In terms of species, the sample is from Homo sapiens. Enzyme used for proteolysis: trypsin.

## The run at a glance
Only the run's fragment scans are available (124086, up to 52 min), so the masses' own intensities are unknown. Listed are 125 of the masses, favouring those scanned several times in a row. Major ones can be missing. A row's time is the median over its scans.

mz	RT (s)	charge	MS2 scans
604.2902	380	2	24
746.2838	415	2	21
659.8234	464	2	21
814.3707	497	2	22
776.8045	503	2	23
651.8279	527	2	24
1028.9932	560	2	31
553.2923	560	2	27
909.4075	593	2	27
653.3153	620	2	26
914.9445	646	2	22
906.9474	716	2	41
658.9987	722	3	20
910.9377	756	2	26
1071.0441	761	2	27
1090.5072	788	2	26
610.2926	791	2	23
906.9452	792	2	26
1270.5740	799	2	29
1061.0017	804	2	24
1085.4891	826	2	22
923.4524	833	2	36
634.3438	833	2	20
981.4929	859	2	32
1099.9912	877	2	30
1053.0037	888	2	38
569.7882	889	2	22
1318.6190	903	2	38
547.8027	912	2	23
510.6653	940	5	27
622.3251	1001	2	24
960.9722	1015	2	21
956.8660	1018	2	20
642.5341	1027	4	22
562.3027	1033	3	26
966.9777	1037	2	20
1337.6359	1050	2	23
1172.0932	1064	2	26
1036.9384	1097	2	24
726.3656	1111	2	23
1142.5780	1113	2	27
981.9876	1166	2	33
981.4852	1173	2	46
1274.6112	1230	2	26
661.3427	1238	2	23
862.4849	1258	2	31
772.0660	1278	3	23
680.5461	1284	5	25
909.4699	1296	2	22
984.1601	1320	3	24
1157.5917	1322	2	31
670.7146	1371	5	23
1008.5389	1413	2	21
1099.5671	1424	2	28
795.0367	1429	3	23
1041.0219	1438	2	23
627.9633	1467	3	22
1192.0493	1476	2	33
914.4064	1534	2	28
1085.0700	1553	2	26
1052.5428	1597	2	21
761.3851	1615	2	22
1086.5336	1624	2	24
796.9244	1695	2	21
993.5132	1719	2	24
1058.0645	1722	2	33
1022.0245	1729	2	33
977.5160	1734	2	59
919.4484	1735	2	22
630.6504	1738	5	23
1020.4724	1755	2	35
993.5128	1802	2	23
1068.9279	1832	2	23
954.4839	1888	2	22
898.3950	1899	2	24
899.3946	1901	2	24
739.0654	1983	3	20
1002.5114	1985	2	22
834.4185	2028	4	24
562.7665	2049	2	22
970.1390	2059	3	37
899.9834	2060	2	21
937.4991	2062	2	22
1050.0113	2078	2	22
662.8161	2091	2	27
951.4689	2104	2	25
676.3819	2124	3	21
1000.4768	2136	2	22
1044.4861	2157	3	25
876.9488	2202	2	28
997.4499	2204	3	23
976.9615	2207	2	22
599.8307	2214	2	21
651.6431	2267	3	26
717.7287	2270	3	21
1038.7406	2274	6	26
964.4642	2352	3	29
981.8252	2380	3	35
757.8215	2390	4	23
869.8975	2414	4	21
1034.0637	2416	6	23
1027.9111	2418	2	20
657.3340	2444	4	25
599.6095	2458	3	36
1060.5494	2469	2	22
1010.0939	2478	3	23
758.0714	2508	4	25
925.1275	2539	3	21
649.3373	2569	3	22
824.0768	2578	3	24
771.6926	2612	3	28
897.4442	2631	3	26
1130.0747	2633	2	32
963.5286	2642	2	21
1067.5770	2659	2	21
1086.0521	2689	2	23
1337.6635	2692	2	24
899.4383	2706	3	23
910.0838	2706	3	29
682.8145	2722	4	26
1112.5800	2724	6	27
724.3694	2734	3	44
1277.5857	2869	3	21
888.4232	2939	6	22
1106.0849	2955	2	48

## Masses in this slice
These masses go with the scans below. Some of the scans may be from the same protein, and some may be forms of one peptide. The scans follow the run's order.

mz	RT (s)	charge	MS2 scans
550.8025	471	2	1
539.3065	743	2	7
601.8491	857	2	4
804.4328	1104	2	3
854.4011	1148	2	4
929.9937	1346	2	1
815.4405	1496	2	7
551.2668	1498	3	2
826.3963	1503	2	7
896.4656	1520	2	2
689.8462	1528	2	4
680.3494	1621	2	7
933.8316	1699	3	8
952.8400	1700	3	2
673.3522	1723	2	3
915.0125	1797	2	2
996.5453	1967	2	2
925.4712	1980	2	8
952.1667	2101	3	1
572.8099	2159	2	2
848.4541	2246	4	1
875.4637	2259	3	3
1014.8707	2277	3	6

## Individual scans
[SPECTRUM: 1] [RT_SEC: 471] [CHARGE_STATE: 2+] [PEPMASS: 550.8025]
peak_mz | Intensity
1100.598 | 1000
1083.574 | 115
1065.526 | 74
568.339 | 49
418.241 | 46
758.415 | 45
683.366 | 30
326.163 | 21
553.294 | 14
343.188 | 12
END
Peptide call: WRPKN[Deamidated]SVGR, probability 75%
Source protein: Fibronectin (FN1, P02751), if the peptide is right
Peak identities: p+ (1100.60); b4+ (568.34); y4+ (418.24); y7+ (758.42); b5+ (683.37); b2-NH3+ (326.16); b2+ (343.19)

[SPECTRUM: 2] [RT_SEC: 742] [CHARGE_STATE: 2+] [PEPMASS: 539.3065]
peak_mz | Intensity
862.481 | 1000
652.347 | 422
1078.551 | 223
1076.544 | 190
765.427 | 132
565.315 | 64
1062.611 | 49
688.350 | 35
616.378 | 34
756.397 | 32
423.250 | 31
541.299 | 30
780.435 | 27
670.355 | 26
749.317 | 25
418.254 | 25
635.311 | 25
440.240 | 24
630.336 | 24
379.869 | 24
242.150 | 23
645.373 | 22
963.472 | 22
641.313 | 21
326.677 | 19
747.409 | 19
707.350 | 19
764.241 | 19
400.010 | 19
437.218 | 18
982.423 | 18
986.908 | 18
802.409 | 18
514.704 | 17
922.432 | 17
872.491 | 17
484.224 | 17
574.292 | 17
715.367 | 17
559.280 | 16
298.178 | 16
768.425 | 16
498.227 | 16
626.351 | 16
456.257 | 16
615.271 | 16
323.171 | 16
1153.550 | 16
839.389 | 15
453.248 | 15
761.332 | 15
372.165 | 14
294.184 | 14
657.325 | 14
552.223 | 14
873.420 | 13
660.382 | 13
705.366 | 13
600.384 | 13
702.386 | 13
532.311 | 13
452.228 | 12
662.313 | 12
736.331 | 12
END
Peptide call: SKPISINYR, probability 98%
Source protein: Fibronectin (FN1, P02751)
Peak identities: y7+ (862.48); y5+ (652.35); y6+ (765.43); y4+ (565.32); y5-NH3+ (635.31); y5++ (326.68); y6-H2O+ (747.41); PIS internal (298.18); y3+ (452.23)

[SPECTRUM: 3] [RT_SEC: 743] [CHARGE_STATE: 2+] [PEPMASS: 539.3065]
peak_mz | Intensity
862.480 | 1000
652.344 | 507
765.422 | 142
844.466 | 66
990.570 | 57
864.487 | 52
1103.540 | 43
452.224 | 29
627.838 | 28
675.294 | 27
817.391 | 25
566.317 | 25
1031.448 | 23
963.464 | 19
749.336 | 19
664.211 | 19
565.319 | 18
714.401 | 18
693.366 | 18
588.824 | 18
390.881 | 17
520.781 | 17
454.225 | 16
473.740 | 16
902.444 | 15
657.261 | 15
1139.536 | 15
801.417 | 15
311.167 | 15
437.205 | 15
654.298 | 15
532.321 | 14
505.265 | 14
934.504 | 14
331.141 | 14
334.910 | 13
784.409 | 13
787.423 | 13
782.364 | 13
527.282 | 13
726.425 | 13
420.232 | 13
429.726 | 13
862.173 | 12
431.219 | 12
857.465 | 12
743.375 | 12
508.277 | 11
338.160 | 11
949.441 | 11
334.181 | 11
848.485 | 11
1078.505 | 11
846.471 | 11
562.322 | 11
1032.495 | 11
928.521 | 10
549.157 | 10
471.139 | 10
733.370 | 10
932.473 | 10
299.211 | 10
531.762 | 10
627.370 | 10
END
Same precursor as scan 2 and at about the same time. The peaks in common include scan 2's y3+, y4+, y5+, y6+ and y7+.
Peptide call: SKPISINYR, probability 99%
Source protein: Fibronectin (FN1, P02751)
Peak identities: y7+ (862.48); y5+ (652.34); y6+ (765.42); y7-H2O+ (844.47); y8+ (990.57); y3+ (452.22); y4+ (565.32)

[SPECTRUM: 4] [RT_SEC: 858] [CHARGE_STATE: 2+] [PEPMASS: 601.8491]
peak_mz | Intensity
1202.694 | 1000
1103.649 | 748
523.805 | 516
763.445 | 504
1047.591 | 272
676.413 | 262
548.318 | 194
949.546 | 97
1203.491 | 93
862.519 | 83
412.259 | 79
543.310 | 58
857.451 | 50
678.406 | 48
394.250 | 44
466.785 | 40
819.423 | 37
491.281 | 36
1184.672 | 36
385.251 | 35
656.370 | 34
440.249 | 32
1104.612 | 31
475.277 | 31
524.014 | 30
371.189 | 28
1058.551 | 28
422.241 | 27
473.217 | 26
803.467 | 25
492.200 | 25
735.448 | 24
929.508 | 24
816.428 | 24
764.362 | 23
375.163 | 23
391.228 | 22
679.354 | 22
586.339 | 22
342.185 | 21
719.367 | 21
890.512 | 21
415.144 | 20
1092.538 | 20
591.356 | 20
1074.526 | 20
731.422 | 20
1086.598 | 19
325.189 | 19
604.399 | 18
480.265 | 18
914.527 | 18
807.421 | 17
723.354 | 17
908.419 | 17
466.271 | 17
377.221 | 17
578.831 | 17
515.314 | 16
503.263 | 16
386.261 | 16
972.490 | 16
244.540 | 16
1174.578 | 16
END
Peptide call: VGPSVSKYPLR, probability 99%
Source protein: Fibronectin (FN1, P02751)
Peak identities: p+ (1202.69); y9++ (523.81); y6+ (763.45); y5+ (676.41); y4+ (548.32); y8+ (949.55); y7+ (862.52); y10-H2O++ (543.31); y3+ (385.25); b5+ (440.25); y8++ (475.28); PSVS internal (371.19); b5-H2O+ (422.24); y10-NH3+ (1086.60); y8-H2O++ (466.27)

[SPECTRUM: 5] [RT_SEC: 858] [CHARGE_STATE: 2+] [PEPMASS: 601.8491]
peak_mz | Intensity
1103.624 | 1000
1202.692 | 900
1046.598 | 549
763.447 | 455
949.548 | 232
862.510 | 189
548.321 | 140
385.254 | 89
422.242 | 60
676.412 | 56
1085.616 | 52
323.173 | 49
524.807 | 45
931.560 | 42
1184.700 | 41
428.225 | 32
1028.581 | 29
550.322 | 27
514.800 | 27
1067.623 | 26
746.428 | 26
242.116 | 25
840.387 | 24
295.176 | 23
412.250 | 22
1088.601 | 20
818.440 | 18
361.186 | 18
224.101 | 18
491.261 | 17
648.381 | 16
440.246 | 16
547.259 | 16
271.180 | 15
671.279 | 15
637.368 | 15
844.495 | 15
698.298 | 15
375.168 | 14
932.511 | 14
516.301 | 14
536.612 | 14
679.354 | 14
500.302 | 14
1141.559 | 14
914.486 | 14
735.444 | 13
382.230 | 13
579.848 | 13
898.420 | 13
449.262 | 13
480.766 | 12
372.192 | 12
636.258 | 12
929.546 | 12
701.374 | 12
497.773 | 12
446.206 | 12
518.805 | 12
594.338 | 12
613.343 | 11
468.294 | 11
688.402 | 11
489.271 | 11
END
The same precursor as scan 4 and at about the same time. Shared peaks include scan 4's b5+, y3+, y4+, y5+, y6+, y7+ and y8+.
Peptide call: VGPSVSKYPLR, probability 99%
Source protein: Fibronectin (FN1, P02751)
Peak identities: y10+ (1103.62); p+ (1202.69); y9+ (1046.60); y6+ (763.45); y8+ (949.55); y7+ (862.51); y4+ (548.32); y3+ (385.25); b5-H2O+ (422.24); y5+ (676.41); y10-H2O+ (1085.62); b4-H2O+ (323.17); b10+ (1028.58); b10++ (514.80); y6-NH3+ (746.43); GPS internal (242.12); b8+ (818.44); GPS-H2O internal (224.10); b5+ (440.25); y2-NH3+ (271.18); b7-H2O+ (637.37); y7-H2O+ (844.50); y8-NH3+ (932.51); y6++ (382.23)

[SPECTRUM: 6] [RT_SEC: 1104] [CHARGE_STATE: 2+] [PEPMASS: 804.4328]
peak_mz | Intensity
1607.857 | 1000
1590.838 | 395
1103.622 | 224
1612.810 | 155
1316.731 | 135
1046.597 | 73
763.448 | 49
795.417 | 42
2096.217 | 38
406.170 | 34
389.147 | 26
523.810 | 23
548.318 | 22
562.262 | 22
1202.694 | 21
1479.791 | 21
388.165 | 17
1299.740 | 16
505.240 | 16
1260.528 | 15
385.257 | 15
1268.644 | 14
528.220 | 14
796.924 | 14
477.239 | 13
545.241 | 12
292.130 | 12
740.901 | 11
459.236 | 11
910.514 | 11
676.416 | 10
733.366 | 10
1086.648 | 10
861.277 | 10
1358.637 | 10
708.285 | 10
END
Relative to scan 4, the neutral mass is about 405.17 Da heavier. Recurring here: that scan's y3+, y4+, y5+, y6+ and y9++.
Peptide call: QYNVGPSVSKYPLR, probability 99%
Source protein: Fibronectin (FN1, P02751)
Peak identities: p+ (1607.86); y10+ (1103.62); y12+ (1316.73); y9+ (1046.60); y6+ (763.45); p-H2O++ (795.42); b3+ (406.17); b3-NH3+ (389.15); y9++ (523.81); y4+ (548.32); b5+ (562.26); y11+ (1202.69); y13+ (1479.79); b3-H2O+ (388.17); b4+ (505.24); y3+ (385.26); b5-NH3+ (545.24); b2+ (292.13); y5+ (676.42)

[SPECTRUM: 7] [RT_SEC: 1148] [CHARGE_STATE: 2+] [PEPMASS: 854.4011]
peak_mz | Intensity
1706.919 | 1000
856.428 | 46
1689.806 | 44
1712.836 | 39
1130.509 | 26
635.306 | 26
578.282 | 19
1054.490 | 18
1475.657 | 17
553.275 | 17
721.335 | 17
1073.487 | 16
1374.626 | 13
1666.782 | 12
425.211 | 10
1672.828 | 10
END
Peptide call: HTSVQTTSSGSGPFTDV, probability 90%
Source protein: Fibronectin (FN1, P02751)
Peak identities: b12+ (1130.51); y6+ (635.31); y5+ (578.28); b15+ (1475.66); b5+ (553.28); b11+ (1073.49); b14+ (1374.63); b4+ (425.21)

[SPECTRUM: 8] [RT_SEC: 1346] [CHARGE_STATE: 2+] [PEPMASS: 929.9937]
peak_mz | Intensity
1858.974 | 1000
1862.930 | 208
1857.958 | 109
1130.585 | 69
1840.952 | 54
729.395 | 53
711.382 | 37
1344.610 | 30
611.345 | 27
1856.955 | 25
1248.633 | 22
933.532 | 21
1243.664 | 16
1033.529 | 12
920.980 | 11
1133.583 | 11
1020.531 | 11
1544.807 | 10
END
Peptide call: WKEATIPGHLN[Deamidated]SYTIK, probability 90%
Source protein: Fibronectin (FN1, P02751)
Peak identities: p+ (1858.97); y10+ (1130.59); b6+ (729.40); b6-H2O+ (711.38); y5+ (611.35); b11+ (1248.63); y11+ (1243.66); y9+ (1033.53); p-H2O++ (920.98); b9+ (1020.53); y14+ (1544.81)

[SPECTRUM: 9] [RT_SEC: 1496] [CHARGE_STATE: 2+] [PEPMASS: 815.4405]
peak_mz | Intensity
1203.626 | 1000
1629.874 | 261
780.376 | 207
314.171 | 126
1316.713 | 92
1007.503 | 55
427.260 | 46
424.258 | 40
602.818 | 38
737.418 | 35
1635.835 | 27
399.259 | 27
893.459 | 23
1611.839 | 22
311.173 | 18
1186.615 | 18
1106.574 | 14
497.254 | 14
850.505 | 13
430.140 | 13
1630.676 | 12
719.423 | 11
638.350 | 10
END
Peptide call: VDVIPVNLPGEHGQR, probability 99%
Source protein: Fibronectin (FN1, P02751)
Peak identities: y11+ (1203.63); p+ (1629.87); y7+ (780.38); b3+ (314.17); y12+ (1316.71); y9+ (1007.50); b4+ (427.26); IPVN internal (424.26); b7+ (737.42); a4+ (399.26); y8+ (893.46); PVN internal (311.17); y10+ (1106.57); y4+ (497.25); b8+ (850.51)

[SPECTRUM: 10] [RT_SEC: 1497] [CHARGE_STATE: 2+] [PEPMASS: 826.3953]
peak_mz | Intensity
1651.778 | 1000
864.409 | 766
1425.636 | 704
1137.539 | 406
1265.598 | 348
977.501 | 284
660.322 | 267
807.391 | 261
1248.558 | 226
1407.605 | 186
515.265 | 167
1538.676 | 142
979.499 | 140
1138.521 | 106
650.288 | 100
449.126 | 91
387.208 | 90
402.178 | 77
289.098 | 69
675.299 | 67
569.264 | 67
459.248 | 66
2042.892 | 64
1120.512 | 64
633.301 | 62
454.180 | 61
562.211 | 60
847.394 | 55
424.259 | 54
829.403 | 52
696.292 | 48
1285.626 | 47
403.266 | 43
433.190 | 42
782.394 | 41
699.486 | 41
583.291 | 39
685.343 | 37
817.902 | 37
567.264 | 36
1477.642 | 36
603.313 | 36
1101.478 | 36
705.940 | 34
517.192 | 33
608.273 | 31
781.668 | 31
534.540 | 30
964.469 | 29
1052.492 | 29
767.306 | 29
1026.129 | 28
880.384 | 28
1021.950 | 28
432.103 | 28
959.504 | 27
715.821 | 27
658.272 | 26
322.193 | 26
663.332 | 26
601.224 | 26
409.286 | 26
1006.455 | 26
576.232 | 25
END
Peptide call: LLC[Carbamidomethyl]QC[Carbamidomethyl]LGFGSGHFR, probability 99%
Source protein: Fibronectin (FN1, P02751)
Peak identities: y8+ (864.41); y12+ (1425.64); y10+ (1137.54); y11+ (1265.60); y9+ (977.50); y6+ (660.32); y7+ (807.39); y11-NH3+ (1248.56); y12-H2O+ (1407.61); b4+ (515.27); y13+ (1538.68); C[Carbamidomethyl]QC[Carbamidomethyl] internal (449.13); b3+ (387.21); C[Carbamidomethyl]Q internal (289.10); b5+ (675.30); y10++ (569.26); y3+ (459.25); y10-NH3+ (1120.51); y11++ (633.30); LC[Carbamidomethyl]QC[Carbamidomethyl] internal (562.21); y8-NH3+ (847.39); b13+ (1477.64); b5-NH3+ (658.27); y2+ (322.19)

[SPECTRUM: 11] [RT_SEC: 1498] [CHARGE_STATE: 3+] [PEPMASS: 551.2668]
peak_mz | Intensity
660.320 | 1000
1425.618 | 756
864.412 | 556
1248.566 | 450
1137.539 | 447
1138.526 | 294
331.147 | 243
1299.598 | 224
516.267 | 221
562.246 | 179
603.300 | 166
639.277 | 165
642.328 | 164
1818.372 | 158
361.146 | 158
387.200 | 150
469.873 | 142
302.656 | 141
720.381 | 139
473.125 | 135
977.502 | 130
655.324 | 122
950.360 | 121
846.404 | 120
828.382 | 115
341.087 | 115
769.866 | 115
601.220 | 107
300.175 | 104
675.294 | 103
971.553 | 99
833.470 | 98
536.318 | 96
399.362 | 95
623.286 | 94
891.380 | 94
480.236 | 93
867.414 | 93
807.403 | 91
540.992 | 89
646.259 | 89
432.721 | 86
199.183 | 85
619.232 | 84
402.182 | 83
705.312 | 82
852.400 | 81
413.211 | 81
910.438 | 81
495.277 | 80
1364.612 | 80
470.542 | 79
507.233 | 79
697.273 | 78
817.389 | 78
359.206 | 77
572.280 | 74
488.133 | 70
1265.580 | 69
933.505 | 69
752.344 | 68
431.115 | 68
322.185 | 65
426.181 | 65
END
Same neutral mass as scan 10, at another charge and at about the same time. The peaks in common include scan 10's y2+, y6+, y7+, y8+, y9+, y10+, y11+ and y12+.
Peptide call: LLC[Carbamidomethyl]QC[Carbamidomethyl]LGFGSGHFR, probability 99%
Source protein: Fibronectin (FN1, P02751)
Peak identities: y6+ (660.32); y12+ (1425.62); y8+ (864.41); y11-NH3+ (1248.57); y10+ (1137.54); y4+ (516.27); y5+ (603.30); b3+ (387.20); y9+ (977.50); y8-H2O+ (846.40); b7-NH3+ (828.38); y13++ (769.87); b5+ (675.29); y7+ (807.40); a2+ (199.18); LC[Carbamidomethyl]Q internal (402.18); a3+ (359.21); y11+ (1265.58); y2+ (322.19)

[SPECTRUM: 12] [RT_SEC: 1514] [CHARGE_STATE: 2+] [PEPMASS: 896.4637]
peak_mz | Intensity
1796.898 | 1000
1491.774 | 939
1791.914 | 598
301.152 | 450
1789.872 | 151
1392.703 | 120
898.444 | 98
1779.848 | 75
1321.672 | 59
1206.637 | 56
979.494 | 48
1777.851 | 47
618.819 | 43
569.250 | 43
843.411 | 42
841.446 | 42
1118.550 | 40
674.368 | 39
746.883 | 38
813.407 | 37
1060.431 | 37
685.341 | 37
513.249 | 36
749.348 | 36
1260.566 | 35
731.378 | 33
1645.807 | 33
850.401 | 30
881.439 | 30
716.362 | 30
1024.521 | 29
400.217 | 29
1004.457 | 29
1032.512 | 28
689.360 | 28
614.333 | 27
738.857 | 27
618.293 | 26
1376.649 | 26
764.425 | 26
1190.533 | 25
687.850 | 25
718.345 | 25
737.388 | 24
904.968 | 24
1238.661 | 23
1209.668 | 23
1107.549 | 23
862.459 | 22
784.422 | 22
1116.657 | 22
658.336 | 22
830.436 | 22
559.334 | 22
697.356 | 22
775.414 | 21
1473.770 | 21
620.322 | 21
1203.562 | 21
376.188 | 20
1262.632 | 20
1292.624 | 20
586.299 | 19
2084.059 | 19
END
Peptide call: TKTETITGFQVDAVPAN, probability 99%
Source protein: Fibronectin (FN1, P02751)
Peak identities: b14+ (1491.77); p+ (1791.91); y3+ (301.15); b13+ (1392.70); b12+ (1321.67); b11+ (1206.64); b9+ (979.49); y6-NH3+ (569.25); y11+ (1118.55); b6+ (674.37); y8+ (813.41); y7+ (685.34); y4+ (400.22); b13-H2O++ (687.85); b14-H2O++ (737.39); b10+ (1107.55); b16++ (830.44); b7+ (775.41); b14-H2O+ (1473.77)

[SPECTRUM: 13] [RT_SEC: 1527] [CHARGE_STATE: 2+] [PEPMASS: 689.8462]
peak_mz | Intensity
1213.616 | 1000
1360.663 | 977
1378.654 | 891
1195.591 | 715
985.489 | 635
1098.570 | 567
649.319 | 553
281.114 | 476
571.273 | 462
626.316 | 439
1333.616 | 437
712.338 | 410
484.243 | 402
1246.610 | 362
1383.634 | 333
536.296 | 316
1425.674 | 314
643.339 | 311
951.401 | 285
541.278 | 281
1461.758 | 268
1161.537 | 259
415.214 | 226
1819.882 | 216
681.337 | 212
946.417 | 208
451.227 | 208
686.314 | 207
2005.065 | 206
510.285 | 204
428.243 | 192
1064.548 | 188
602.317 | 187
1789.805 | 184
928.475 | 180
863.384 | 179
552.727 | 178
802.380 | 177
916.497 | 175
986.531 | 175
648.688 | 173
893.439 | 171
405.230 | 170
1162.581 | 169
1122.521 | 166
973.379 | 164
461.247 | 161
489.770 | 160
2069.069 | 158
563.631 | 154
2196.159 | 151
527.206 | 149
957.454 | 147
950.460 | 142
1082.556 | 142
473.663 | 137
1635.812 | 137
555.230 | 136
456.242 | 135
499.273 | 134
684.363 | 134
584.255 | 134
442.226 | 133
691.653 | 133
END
Peptide call: QKTGLDSPTGIDF, probability 99%
Source protein: Fibronectin (FN1, P02751)
Peak identities: b12+ (1213.62); b12-H2O+ (1195.59); b10+ (985.49); b11+ (1098.57); y6+ (649.32); y2+ (281.11); b6-NH3+ (626.32); b10-H2O++ (484.24); b6+ (643.34); b11-NH3++ (541.28); p-NH3++ (681.34); y4+ (451.23); b9+ (928.48); y11+ (1122.52)

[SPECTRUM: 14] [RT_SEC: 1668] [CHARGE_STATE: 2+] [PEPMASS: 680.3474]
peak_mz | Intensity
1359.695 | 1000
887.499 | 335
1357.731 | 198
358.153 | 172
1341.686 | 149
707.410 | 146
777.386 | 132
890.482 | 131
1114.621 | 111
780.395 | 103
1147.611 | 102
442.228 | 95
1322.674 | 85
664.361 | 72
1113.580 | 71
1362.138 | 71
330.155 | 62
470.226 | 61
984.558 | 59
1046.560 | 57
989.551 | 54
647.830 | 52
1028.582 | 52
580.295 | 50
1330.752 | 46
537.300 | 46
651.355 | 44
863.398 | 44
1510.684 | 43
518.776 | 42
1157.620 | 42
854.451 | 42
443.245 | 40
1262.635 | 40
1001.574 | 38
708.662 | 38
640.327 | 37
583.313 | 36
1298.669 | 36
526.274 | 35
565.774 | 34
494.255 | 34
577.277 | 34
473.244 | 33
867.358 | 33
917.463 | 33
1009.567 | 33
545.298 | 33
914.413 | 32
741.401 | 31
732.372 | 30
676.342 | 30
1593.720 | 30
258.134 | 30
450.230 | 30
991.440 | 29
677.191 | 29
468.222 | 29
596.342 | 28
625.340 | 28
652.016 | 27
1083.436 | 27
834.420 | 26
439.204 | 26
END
Peptide call: PDTGVLTVSWER, probability 90%
Source protein: Fibronectin (FN1, P02751)
Peak identities: p+ (1359.70); y6+ (777.39); y7+ (890.48); y10+ (1147.61); a5+ (442.23); b5+ (470.23); y9+ (1046.56); y8+ (989.55); y11+ (1262.64); b6+ (583.31); y4+ (577.28); y5+ (676.34)

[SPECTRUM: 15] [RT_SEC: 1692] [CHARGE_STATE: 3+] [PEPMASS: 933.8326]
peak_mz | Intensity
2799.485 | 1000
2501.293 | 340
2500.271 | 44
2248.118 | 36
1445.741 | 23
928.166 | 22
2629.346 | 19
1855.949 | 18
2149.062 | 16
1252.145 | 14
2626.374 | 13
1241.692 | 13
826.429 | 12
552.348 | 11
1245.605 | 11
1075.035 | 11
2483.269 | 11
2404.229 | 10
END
Peptide call: GLKPGVVYEGQLISIQQYGHQEVTR, probability 90%
Source protein: Fibronectin (FN1, P02751)
Peak identities: p+ (2799.49); y22+ (2501.29); y19+ (2248.12); y12+ (1445.74); p-NH3+++ (928.17); y23+ (2629.35); y18+ (2149.06); b12+ (1241.69); y7+ (826.43); b6+ (552.35); y10+ (1245.61); y18++ (1075.04); y22-H2O+ (2483.27); y21+ (2404.23)

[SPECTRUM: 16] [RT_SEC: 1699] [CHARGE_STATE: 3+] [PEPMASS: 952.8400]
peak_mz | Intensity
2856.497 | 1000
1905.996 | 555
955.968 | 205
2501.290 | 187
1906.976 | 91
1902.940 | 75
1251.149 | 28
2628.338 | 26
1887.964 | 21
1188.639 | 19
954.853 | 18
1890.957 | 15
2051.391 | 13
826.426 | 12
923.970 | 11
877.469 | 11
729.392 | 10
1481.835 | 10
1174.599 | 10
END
Peptide call: [Carbamidomethyl]-GLKPGVVYEGQLISIQQYGHQEVTR, probability 25% or GLK[Carbamidomethyl]PGVVYEGQLISIQQYGHQEVTR, probability 10%
The site of the modification is ambiguous.
Source protein: Fibronectin (FN1, P02751), if the peptide is right
Peak identities under the best match: p+ (2856.50); y22+ (2501.29); y22++ (1251.15); y7+ (826.43)

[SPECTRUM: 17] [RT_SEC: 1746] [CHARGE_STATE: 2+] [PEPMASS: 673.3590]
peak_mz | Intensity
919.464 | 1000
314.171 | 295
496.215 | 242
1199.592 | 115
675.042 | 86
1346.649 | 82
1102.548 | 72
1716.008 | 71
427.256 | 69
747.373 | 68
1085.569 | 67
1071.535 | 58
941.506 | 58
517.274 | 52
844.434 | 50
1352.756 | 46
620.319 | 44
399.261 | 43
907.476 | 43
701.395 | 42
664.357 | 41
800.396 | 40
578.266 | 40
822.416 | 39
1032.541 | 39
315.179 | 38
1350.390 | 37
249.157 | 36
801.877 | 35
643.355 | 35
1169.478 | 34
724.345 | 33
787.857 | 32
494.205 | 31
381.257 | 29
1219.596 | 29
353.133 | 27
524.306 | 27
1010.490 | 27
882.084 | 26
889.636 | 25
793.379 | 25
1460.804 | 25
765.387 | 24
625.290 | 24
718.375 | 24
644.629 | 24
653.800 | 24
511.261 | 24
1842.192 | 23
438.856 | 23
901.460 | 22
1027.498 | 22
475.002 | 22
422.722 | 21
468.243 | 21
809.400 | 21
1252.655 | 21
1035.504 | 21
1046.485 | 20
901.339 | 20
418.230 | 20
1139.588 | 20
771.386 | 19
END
Compared with scan 9, the neutral mass is about 284.16 Da lighter. Shared peaks include that scan's b3+ and b4+. Moved by the same mass: that scan's y7+ to 496.22 (y5+ here), y10+ to 822.42 (y8+ here), y11+ to 919.46 (y9+ here), y12+ to 1032.54 (y10+ here).
Peptide call: VDVIPVNLPGEHG, probability 75%
Source protein: Fibronectin (FN1, P02751), if the peptide is right
Peak identities: y9+ (919.46); b3+ (314.17); y5+ (496.22); b4+ (427.26); a4+ (399.26); p-H2O++ (664.36); y8+ (822.42); y10+ (1032.54); b5+ (524.31); y9-H2O+ (901.46); b12-H2O+ (1252.66)

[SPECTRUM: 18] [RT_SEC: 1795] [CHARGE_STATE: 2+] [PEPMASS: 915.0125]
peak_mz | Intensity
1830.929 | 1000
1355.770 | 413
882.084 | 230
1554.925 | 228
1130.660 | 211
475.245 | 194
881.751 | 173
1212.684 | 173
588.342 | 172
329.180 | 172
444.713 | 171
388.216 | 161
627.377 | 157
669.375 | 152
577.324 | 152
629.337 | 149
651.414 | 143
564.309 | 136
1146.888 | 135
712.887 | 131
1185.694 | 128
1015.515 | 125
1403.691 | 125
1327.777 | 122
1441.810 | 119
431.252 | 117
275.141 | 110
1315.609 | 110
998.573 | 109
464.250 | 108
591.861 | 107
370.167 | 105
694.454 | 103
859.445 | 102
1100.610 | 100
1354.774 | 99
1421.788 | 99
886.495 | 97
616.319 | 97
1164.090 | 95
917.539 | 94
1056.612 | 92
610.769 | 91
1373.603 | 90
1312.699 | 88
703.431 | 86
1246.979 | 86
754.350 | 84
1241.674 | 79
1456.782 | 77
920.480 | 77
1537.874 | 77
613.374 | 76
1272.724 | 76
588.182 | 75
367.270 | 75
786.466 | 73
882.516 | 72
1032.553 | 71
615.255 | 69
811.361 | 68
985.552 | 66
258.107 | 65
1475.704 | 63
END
Peptide call: GLKPGVVYEGQLISIQQ, probability 80%
Source protein: Fibronectin (FN1, P02751), if the peptide is right
Peak identities: y4+ (475.25); y5+ (588.34); y3+ (388.22); b13-NH3++ (669.38); b7+ (651.41); b14-NH3++ (712.89); b14+ (1441.81); b13+ (1354.77); y8+ (886.50); b12+ (1241.67); b15-NH3+ (1537.87); y2-NH3+ (258.11)

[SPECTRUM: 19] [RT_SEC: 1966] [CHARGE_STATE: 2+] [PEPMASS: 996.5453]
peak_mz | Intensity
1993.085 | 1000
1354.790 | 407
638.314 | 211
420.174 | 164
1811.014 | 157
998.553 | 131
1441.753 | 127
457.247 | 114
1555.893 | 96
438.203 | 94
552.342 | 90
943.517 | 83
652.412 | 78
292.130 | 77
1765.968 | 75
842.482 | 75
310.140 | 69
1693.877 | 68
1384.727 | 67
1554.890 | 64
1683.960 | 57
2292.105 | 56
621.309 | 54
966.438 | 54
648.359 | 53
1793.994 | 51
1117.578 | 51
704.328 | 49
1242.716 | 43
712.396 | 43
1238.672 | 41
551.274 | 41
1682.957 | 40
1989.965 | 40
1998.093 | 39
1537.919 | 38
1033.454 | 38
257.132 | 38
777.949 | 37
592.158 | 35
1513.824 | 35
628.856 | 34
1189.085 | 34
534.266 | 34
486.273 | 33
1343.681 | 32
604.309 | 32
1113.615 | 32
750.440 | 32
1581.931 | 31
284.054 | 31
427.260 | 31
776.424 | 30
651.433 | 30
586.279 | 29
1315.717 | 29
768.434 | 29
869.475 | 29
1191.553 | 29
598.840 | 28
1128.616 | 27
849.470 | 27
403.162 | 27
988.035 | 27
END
Against scan 15, the neutral mass is about 807.40 Da lighter. Recurring here: scan 15's b6+. Shifted by that mass: scan 15's y10+ to 438.20 (y3+ here), y22+ to 1693.88 (y15+ here).
Peptide call: GLKPGVVYEGQLISIQQY, probability 99%
Source protein: Fibronectin (FN1, P02751)
Peak identities: b13+ (1354.79); y5+ (638.31); b17+ (1811.01); b15+ M+1 (1555.89); y3+ (438.20); b6+ (552.34); b9+ (943.52); y2-H2O+ (292.13); y2+ (310.14); y15+ (1693.88); b15+ (1554.89); b16+ M+1 (1683.96); b17-NH3+ (1793.99); b14-H2O++ (712.40); y4+ (551.27); b16+ (1682.96); b15++ (777.95); y4-NH3+ (534.27); b11+ (1128.62); p-NH3++ (988.04)

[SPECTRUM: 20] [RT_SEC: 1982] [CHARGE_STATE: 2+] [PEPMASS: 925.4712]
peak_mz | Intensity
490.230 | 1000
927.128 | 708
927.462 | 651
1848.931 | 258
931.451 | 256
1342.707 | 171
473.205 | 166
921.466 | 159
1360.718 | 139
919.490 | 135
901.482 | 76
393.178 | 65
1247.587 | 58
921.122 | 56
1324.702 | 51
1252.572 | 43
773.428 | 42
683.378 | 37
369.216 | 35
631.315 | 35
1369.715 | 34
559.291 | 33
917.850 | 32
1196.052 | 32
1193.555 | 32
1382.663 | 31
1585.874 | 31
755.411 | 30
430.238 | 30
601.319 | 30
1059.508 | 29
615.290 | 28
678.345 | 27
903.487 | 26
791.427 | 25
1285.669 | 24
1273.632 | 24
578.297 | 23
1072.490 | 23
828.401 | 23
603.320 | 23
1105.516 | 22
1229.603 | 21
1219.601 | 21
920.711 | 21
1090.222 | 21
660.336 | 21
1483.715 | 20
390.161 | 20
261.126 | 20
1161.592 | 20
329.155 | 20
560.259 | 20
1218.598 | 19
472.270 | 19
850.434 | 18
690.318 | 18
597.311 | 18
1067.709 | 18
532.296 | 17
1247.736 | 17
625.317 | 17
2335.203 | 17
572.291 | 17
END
Peptide call: ATGVFTTLQPGSSIPPYN, probability 90%
Source protein: Fibronectin (FN1, P02751)
Peak identities: y4+ (490.23); y9+ (931.45); b14-H2O+ (1342.71); y4-NH3+ (473.21); b14+ (1360.72); b9+ (919.49); b9-H2O+ (901.48); y3+ (393.18); b8-H2O+ (773.43); b6-H2O+ (559.29); y10+ (1059.51); b7+ (678.35); b8+ (791.43); y12+ (1273.63); y5+ (603.32); b13-H2O+ (1229.60); b7-H2O+ (660.34)

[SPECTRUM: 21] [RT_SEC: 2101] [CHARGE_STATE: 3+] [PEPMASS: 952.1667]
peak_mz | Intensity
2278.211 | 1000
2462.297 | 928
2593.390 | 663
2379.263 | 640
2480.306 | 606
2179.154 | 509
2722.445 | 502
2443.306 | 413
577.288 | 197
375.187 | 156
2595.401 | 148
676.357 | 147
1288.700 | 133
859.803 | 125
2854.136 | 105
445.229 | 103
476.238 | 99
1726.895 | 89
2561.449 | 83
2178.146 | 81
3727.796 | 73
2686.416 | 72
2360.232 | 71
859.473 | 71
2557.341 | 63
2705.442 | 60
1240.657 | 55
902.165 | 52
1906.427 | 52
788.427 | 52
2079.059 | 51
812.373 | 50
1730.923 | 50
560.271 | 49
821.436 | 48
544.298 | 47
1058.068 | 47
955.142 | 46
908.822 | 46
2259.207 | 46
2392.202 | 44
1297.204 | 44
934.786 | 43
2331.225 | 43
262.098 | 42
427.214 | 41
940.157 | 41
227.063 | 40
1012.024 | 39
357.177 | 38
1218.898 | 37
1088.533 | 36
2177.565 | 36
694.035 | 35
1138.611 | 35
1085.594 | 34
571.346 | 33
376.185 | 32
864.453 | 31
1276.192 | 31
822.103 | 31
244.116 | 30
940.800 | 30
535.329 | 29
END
Peptide call: YEVSVYALKDTLTSRPAQGVVTTLEN, probability 90%
Source protein: Fibronectin (FN1, P02751)
Peak identities: b21+ (2278.21); b23-H2O+ (2462.30); b24+ (2593.39); b22+ (2379.26); b23+ (2480.31); b20+ (2179.15); b25+ (2722.45); y5+ (577.29); y3+ (375.19); y6+ (676.36); b24-NH3++ (1288.70); TTLE internal (445.23); y4+ (476.24); b15+ (1726.90); b25-NH3+ (2705.44); b23++ (1240.66); b7+ (812.37); b5-H2O+ (560.27); y21-H2O+ (2259.21); b24++ (1297.20); b18++ (1012.02); y3-H2O+ (357.18)

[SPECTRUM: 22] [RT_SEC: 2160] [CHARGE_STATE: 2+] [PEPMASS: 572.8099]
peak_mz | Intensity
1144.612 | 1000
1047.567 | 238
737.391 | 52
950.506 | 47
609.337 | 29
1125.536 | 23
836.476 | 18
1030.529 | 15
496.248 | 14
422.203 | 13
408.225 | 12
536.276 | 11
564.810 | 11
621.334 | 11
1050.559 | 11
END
Peptide call: PPNVQLTGYR, probability 99%
Source protein: Fibronectin (FN1, P02751)
Peak identities: p+ (1144.61); y9+ (1047.57); y6+ (737.39); y8+ (950.51); y5+ (609.34); y7+ (836.48); y9-NH3+ (1030.53); y4+ (496.25); b4+ (408.23); b5+ (536.28)

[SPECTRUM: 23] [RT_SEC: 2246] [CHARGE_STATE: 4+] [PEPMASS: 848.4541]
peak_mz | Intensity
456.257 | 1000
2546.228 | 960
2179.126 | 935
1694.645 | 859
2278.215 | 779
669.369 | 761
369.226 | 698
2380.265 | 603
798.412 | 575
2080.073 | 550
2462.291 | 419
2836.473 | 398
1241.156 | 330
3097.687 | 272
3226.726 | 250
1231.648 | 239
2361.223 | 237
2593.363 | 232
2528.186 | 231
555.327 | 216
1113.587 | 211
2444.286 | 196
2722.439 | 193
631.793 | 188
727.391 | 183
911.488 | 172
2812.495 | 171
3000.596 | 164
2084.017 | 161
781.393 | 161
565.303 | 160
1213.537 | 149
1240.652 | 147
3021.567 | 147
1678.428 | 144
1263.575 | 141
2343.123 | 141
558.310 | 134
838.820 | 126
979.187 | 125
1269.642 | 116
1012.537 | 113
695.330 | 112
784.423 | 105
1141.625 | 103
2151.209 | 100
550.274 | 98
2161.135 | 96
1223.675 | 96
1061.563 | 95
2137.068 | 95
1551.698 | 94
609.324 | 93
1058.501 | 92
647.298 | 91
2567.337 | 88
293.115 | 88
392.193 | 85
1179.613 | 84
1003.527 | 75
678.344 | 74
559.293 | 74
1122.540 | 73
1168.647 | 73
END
Relative to scan 21, the neutral mass is about 536.31 Da heavier. Recurring here: scan 21's b20+, b21+, b23++, b24+ and b25+. Moved by the same mass: scan 21's y3+ to 911.49 (y8+ here), y4+ to 1012.54 (y9+ here), y5+ to 1113.59 (y10+ here).
Peptide call: YEVSVYALKDTLTSRPAQGVVTTLENVSPPR, probability 90%
Source protein: Fibronectin (FN1, P02751)
Peak identities: y4+ (456.26); b20+ (2179.13); b21+ (2278.22); y6+ (669.37); y3+ (369.23); y7+ (798.41); b19+ (2080.07); b23-H2O+ (2462.29); b26+ (2836.47); b23++ M+1 (1241.16); b23-H2O++ (1231.65); b22-H2O+ (2361.22); b24+ (2593.36); y5+ (555.33); y10+ (1113.59); b25+ (2722.44); y8+ (911.49); y7-NH3+ (781.39); b23++ (1240.65); b27+++ (979.19); b11+ (1269.64); y9+ (1012.54); y15++ (784.42); b20-H2O+ (2161.14); b2+ (293.12); b18-NH3++ (1003.53)

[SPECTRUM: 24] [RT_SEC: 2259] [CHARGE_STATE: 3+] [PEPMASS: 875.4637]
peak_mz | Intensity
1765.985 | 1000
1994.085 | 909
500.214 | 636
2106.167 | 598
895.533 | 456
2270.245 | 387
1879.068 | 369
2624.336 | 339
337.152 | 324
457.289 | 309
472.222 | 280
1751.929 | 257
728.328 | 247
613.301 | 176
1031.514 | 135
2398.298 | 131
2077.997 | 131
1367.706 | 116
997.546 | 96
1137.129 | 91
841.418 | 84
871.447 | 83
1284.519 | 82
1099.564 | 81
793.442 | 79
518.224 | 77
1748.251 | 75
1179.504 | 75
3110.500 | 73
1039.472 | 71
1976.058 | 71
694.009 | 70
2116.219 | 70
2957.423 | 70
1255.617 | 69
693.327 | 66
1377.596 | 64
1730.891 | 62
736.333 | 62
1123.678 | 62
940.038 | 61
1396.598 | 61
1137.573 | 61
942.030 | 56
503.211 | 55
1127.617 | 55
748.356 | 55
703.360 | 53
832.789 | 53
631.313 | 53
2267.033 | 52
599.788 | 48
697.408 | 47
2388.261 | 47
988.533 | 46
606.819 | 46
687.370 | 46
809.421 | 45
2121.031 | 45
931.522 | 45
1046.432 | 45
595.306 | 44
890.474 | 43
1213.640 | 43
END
Peptide call: EPQYLDLPSTATSVNIPDLLPGRK, probability 90%
Source protein: Fibronectin (FN1, P02751)
Peak identities: y17+ (1765.99); y19+ (1994.09); b4-H2O+ (500.21); y8+ (895.53); y21+ (2270.25); y18+ (1879.07); b3-H2O+ (337.15); y4+ (457.29); b6-H2O+ (728.33); b5-H2O+ (613.30); y22+ (2398.30); y19++ (997.55); b7-H2O+ (841.42); b4+ (518.22); y18++ (940.04); b5+ (631.31); y18-NH3++ (931.52)

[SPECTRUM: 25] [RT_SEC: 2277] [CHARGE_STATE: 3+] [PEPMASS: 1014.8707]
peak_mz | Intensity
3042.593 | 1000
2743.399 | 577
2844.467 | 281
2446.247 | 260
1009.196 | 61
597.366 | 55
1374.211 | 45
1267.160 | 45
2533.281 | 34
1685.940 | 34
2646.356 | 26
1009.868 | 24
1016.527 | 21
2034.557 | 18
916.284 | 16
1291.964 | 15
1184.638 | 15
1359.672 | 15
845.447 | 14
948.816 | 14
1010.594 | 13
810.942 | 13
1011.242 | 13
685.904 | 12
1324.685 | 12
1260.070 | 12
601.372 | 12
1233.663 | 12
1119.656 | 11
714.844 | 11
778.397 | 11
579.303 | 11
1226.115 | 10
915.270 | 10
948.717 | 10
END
Peptide call: VVTPLSPPTNLHLEANPDTGVLTVSWER, probability 90%
Source protein: Fibronectin (FN1, P02751)
Peak identities: p+ (3042.59); y25+ (2743.40); y26+ (2844.47); y22+ (2446.25); p-NH3+++ (1009.20); b6+ (597.37); y23++ (1267.16); y23+ (2533.28); y24+ (2646.36); y12+ (1359.67); b24++ (1233.66); b11+ (1119.66)

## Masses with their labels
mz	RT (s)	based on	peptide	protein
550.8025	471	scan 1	WRPKN[Deamidated]SVGR (uncertain)	FN1, if the peptide is right
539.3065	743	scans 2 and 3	SKPISINYR	FN1
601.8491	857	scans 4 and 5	VGPSVSKYPLR	FN1
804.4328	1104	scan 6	QYNVGPSVSKYPLR	FN1
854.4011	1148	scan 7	HTSVQTTSSGSGPFTDV	FN1
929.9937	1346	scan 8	WKEATIPGHLN[Deamidated]SYTIK	FN1
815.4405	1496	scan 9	VDVIPVNLPGEHGQR	FN1
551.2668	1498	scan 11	LLC[Carbamidomethyl]QC[Carbamidomethyl]LGFGSGHFR	FN1
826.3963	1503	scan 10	LLC[Carbamidomethyl]QC[Carbamidomethyl]LGFGSGHFR	FN1
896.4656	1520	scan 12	TKTETITGFQVDAVPAN	FN1
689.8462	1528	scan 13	QKTGLDSPTGIDF	FN1
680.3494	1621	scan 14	PDTGVLTVSWER	FN1
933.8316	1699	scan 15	GLKPGVVYEGQLISIQQYGHQEVTR	FN1
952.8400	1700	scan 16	[Carbamidomethyl]-GLKPGVVYEGQLISIQQYGHQEVTR (only a guess)	FN1, if the peptide is right
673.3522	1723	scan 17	VDVIPVNLPGEHG (uncertain)	FN1, if the peptide is right
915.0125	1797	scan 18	GLKPGVVYEGQLISIQQ (uncertain)	FN1, if the peptide is right
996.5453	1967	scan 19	GLKPGVVYEGQLISIQQY	FN1
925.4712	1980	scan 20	ATGVFTTLQPGSSIPPYN	FN1
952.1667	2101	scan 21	YEVSVYALKDTLTSRPAQGVVTTLEN	FN1
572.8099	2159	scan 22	PPNVQLTGYR	FN1
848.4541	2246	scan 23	YEVSVYALKDTLTSRPAQGVVTTLENVSPPR	FN1
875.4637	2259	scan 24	EPQYLDLPSTATSVNIPDLLPGRK	FN1
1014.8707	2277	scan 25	VVTPLSPPTNLHLEANPDTGVLTVSWER	FN1

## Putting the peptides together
- Scans 2, 3, 4, 5, 6, 7, 8, 9, 10, 11, 12, 13, 14, 15, 19, 20, 21, 22, 23, 24 and 25: 18 peptides of Fibronectin (FN1, P02751). These scans cover residues 273-289, 654-694, 762-785, 939-953, 1041-1054, 1078-1095, 1170-1197, 1445-1457, 1622-1630, 1835-1844, 1879-1909, 1927-1943 and 2322-2335 of its 2477 residues. Scans 1, 16, 17 and 18 may belong here too.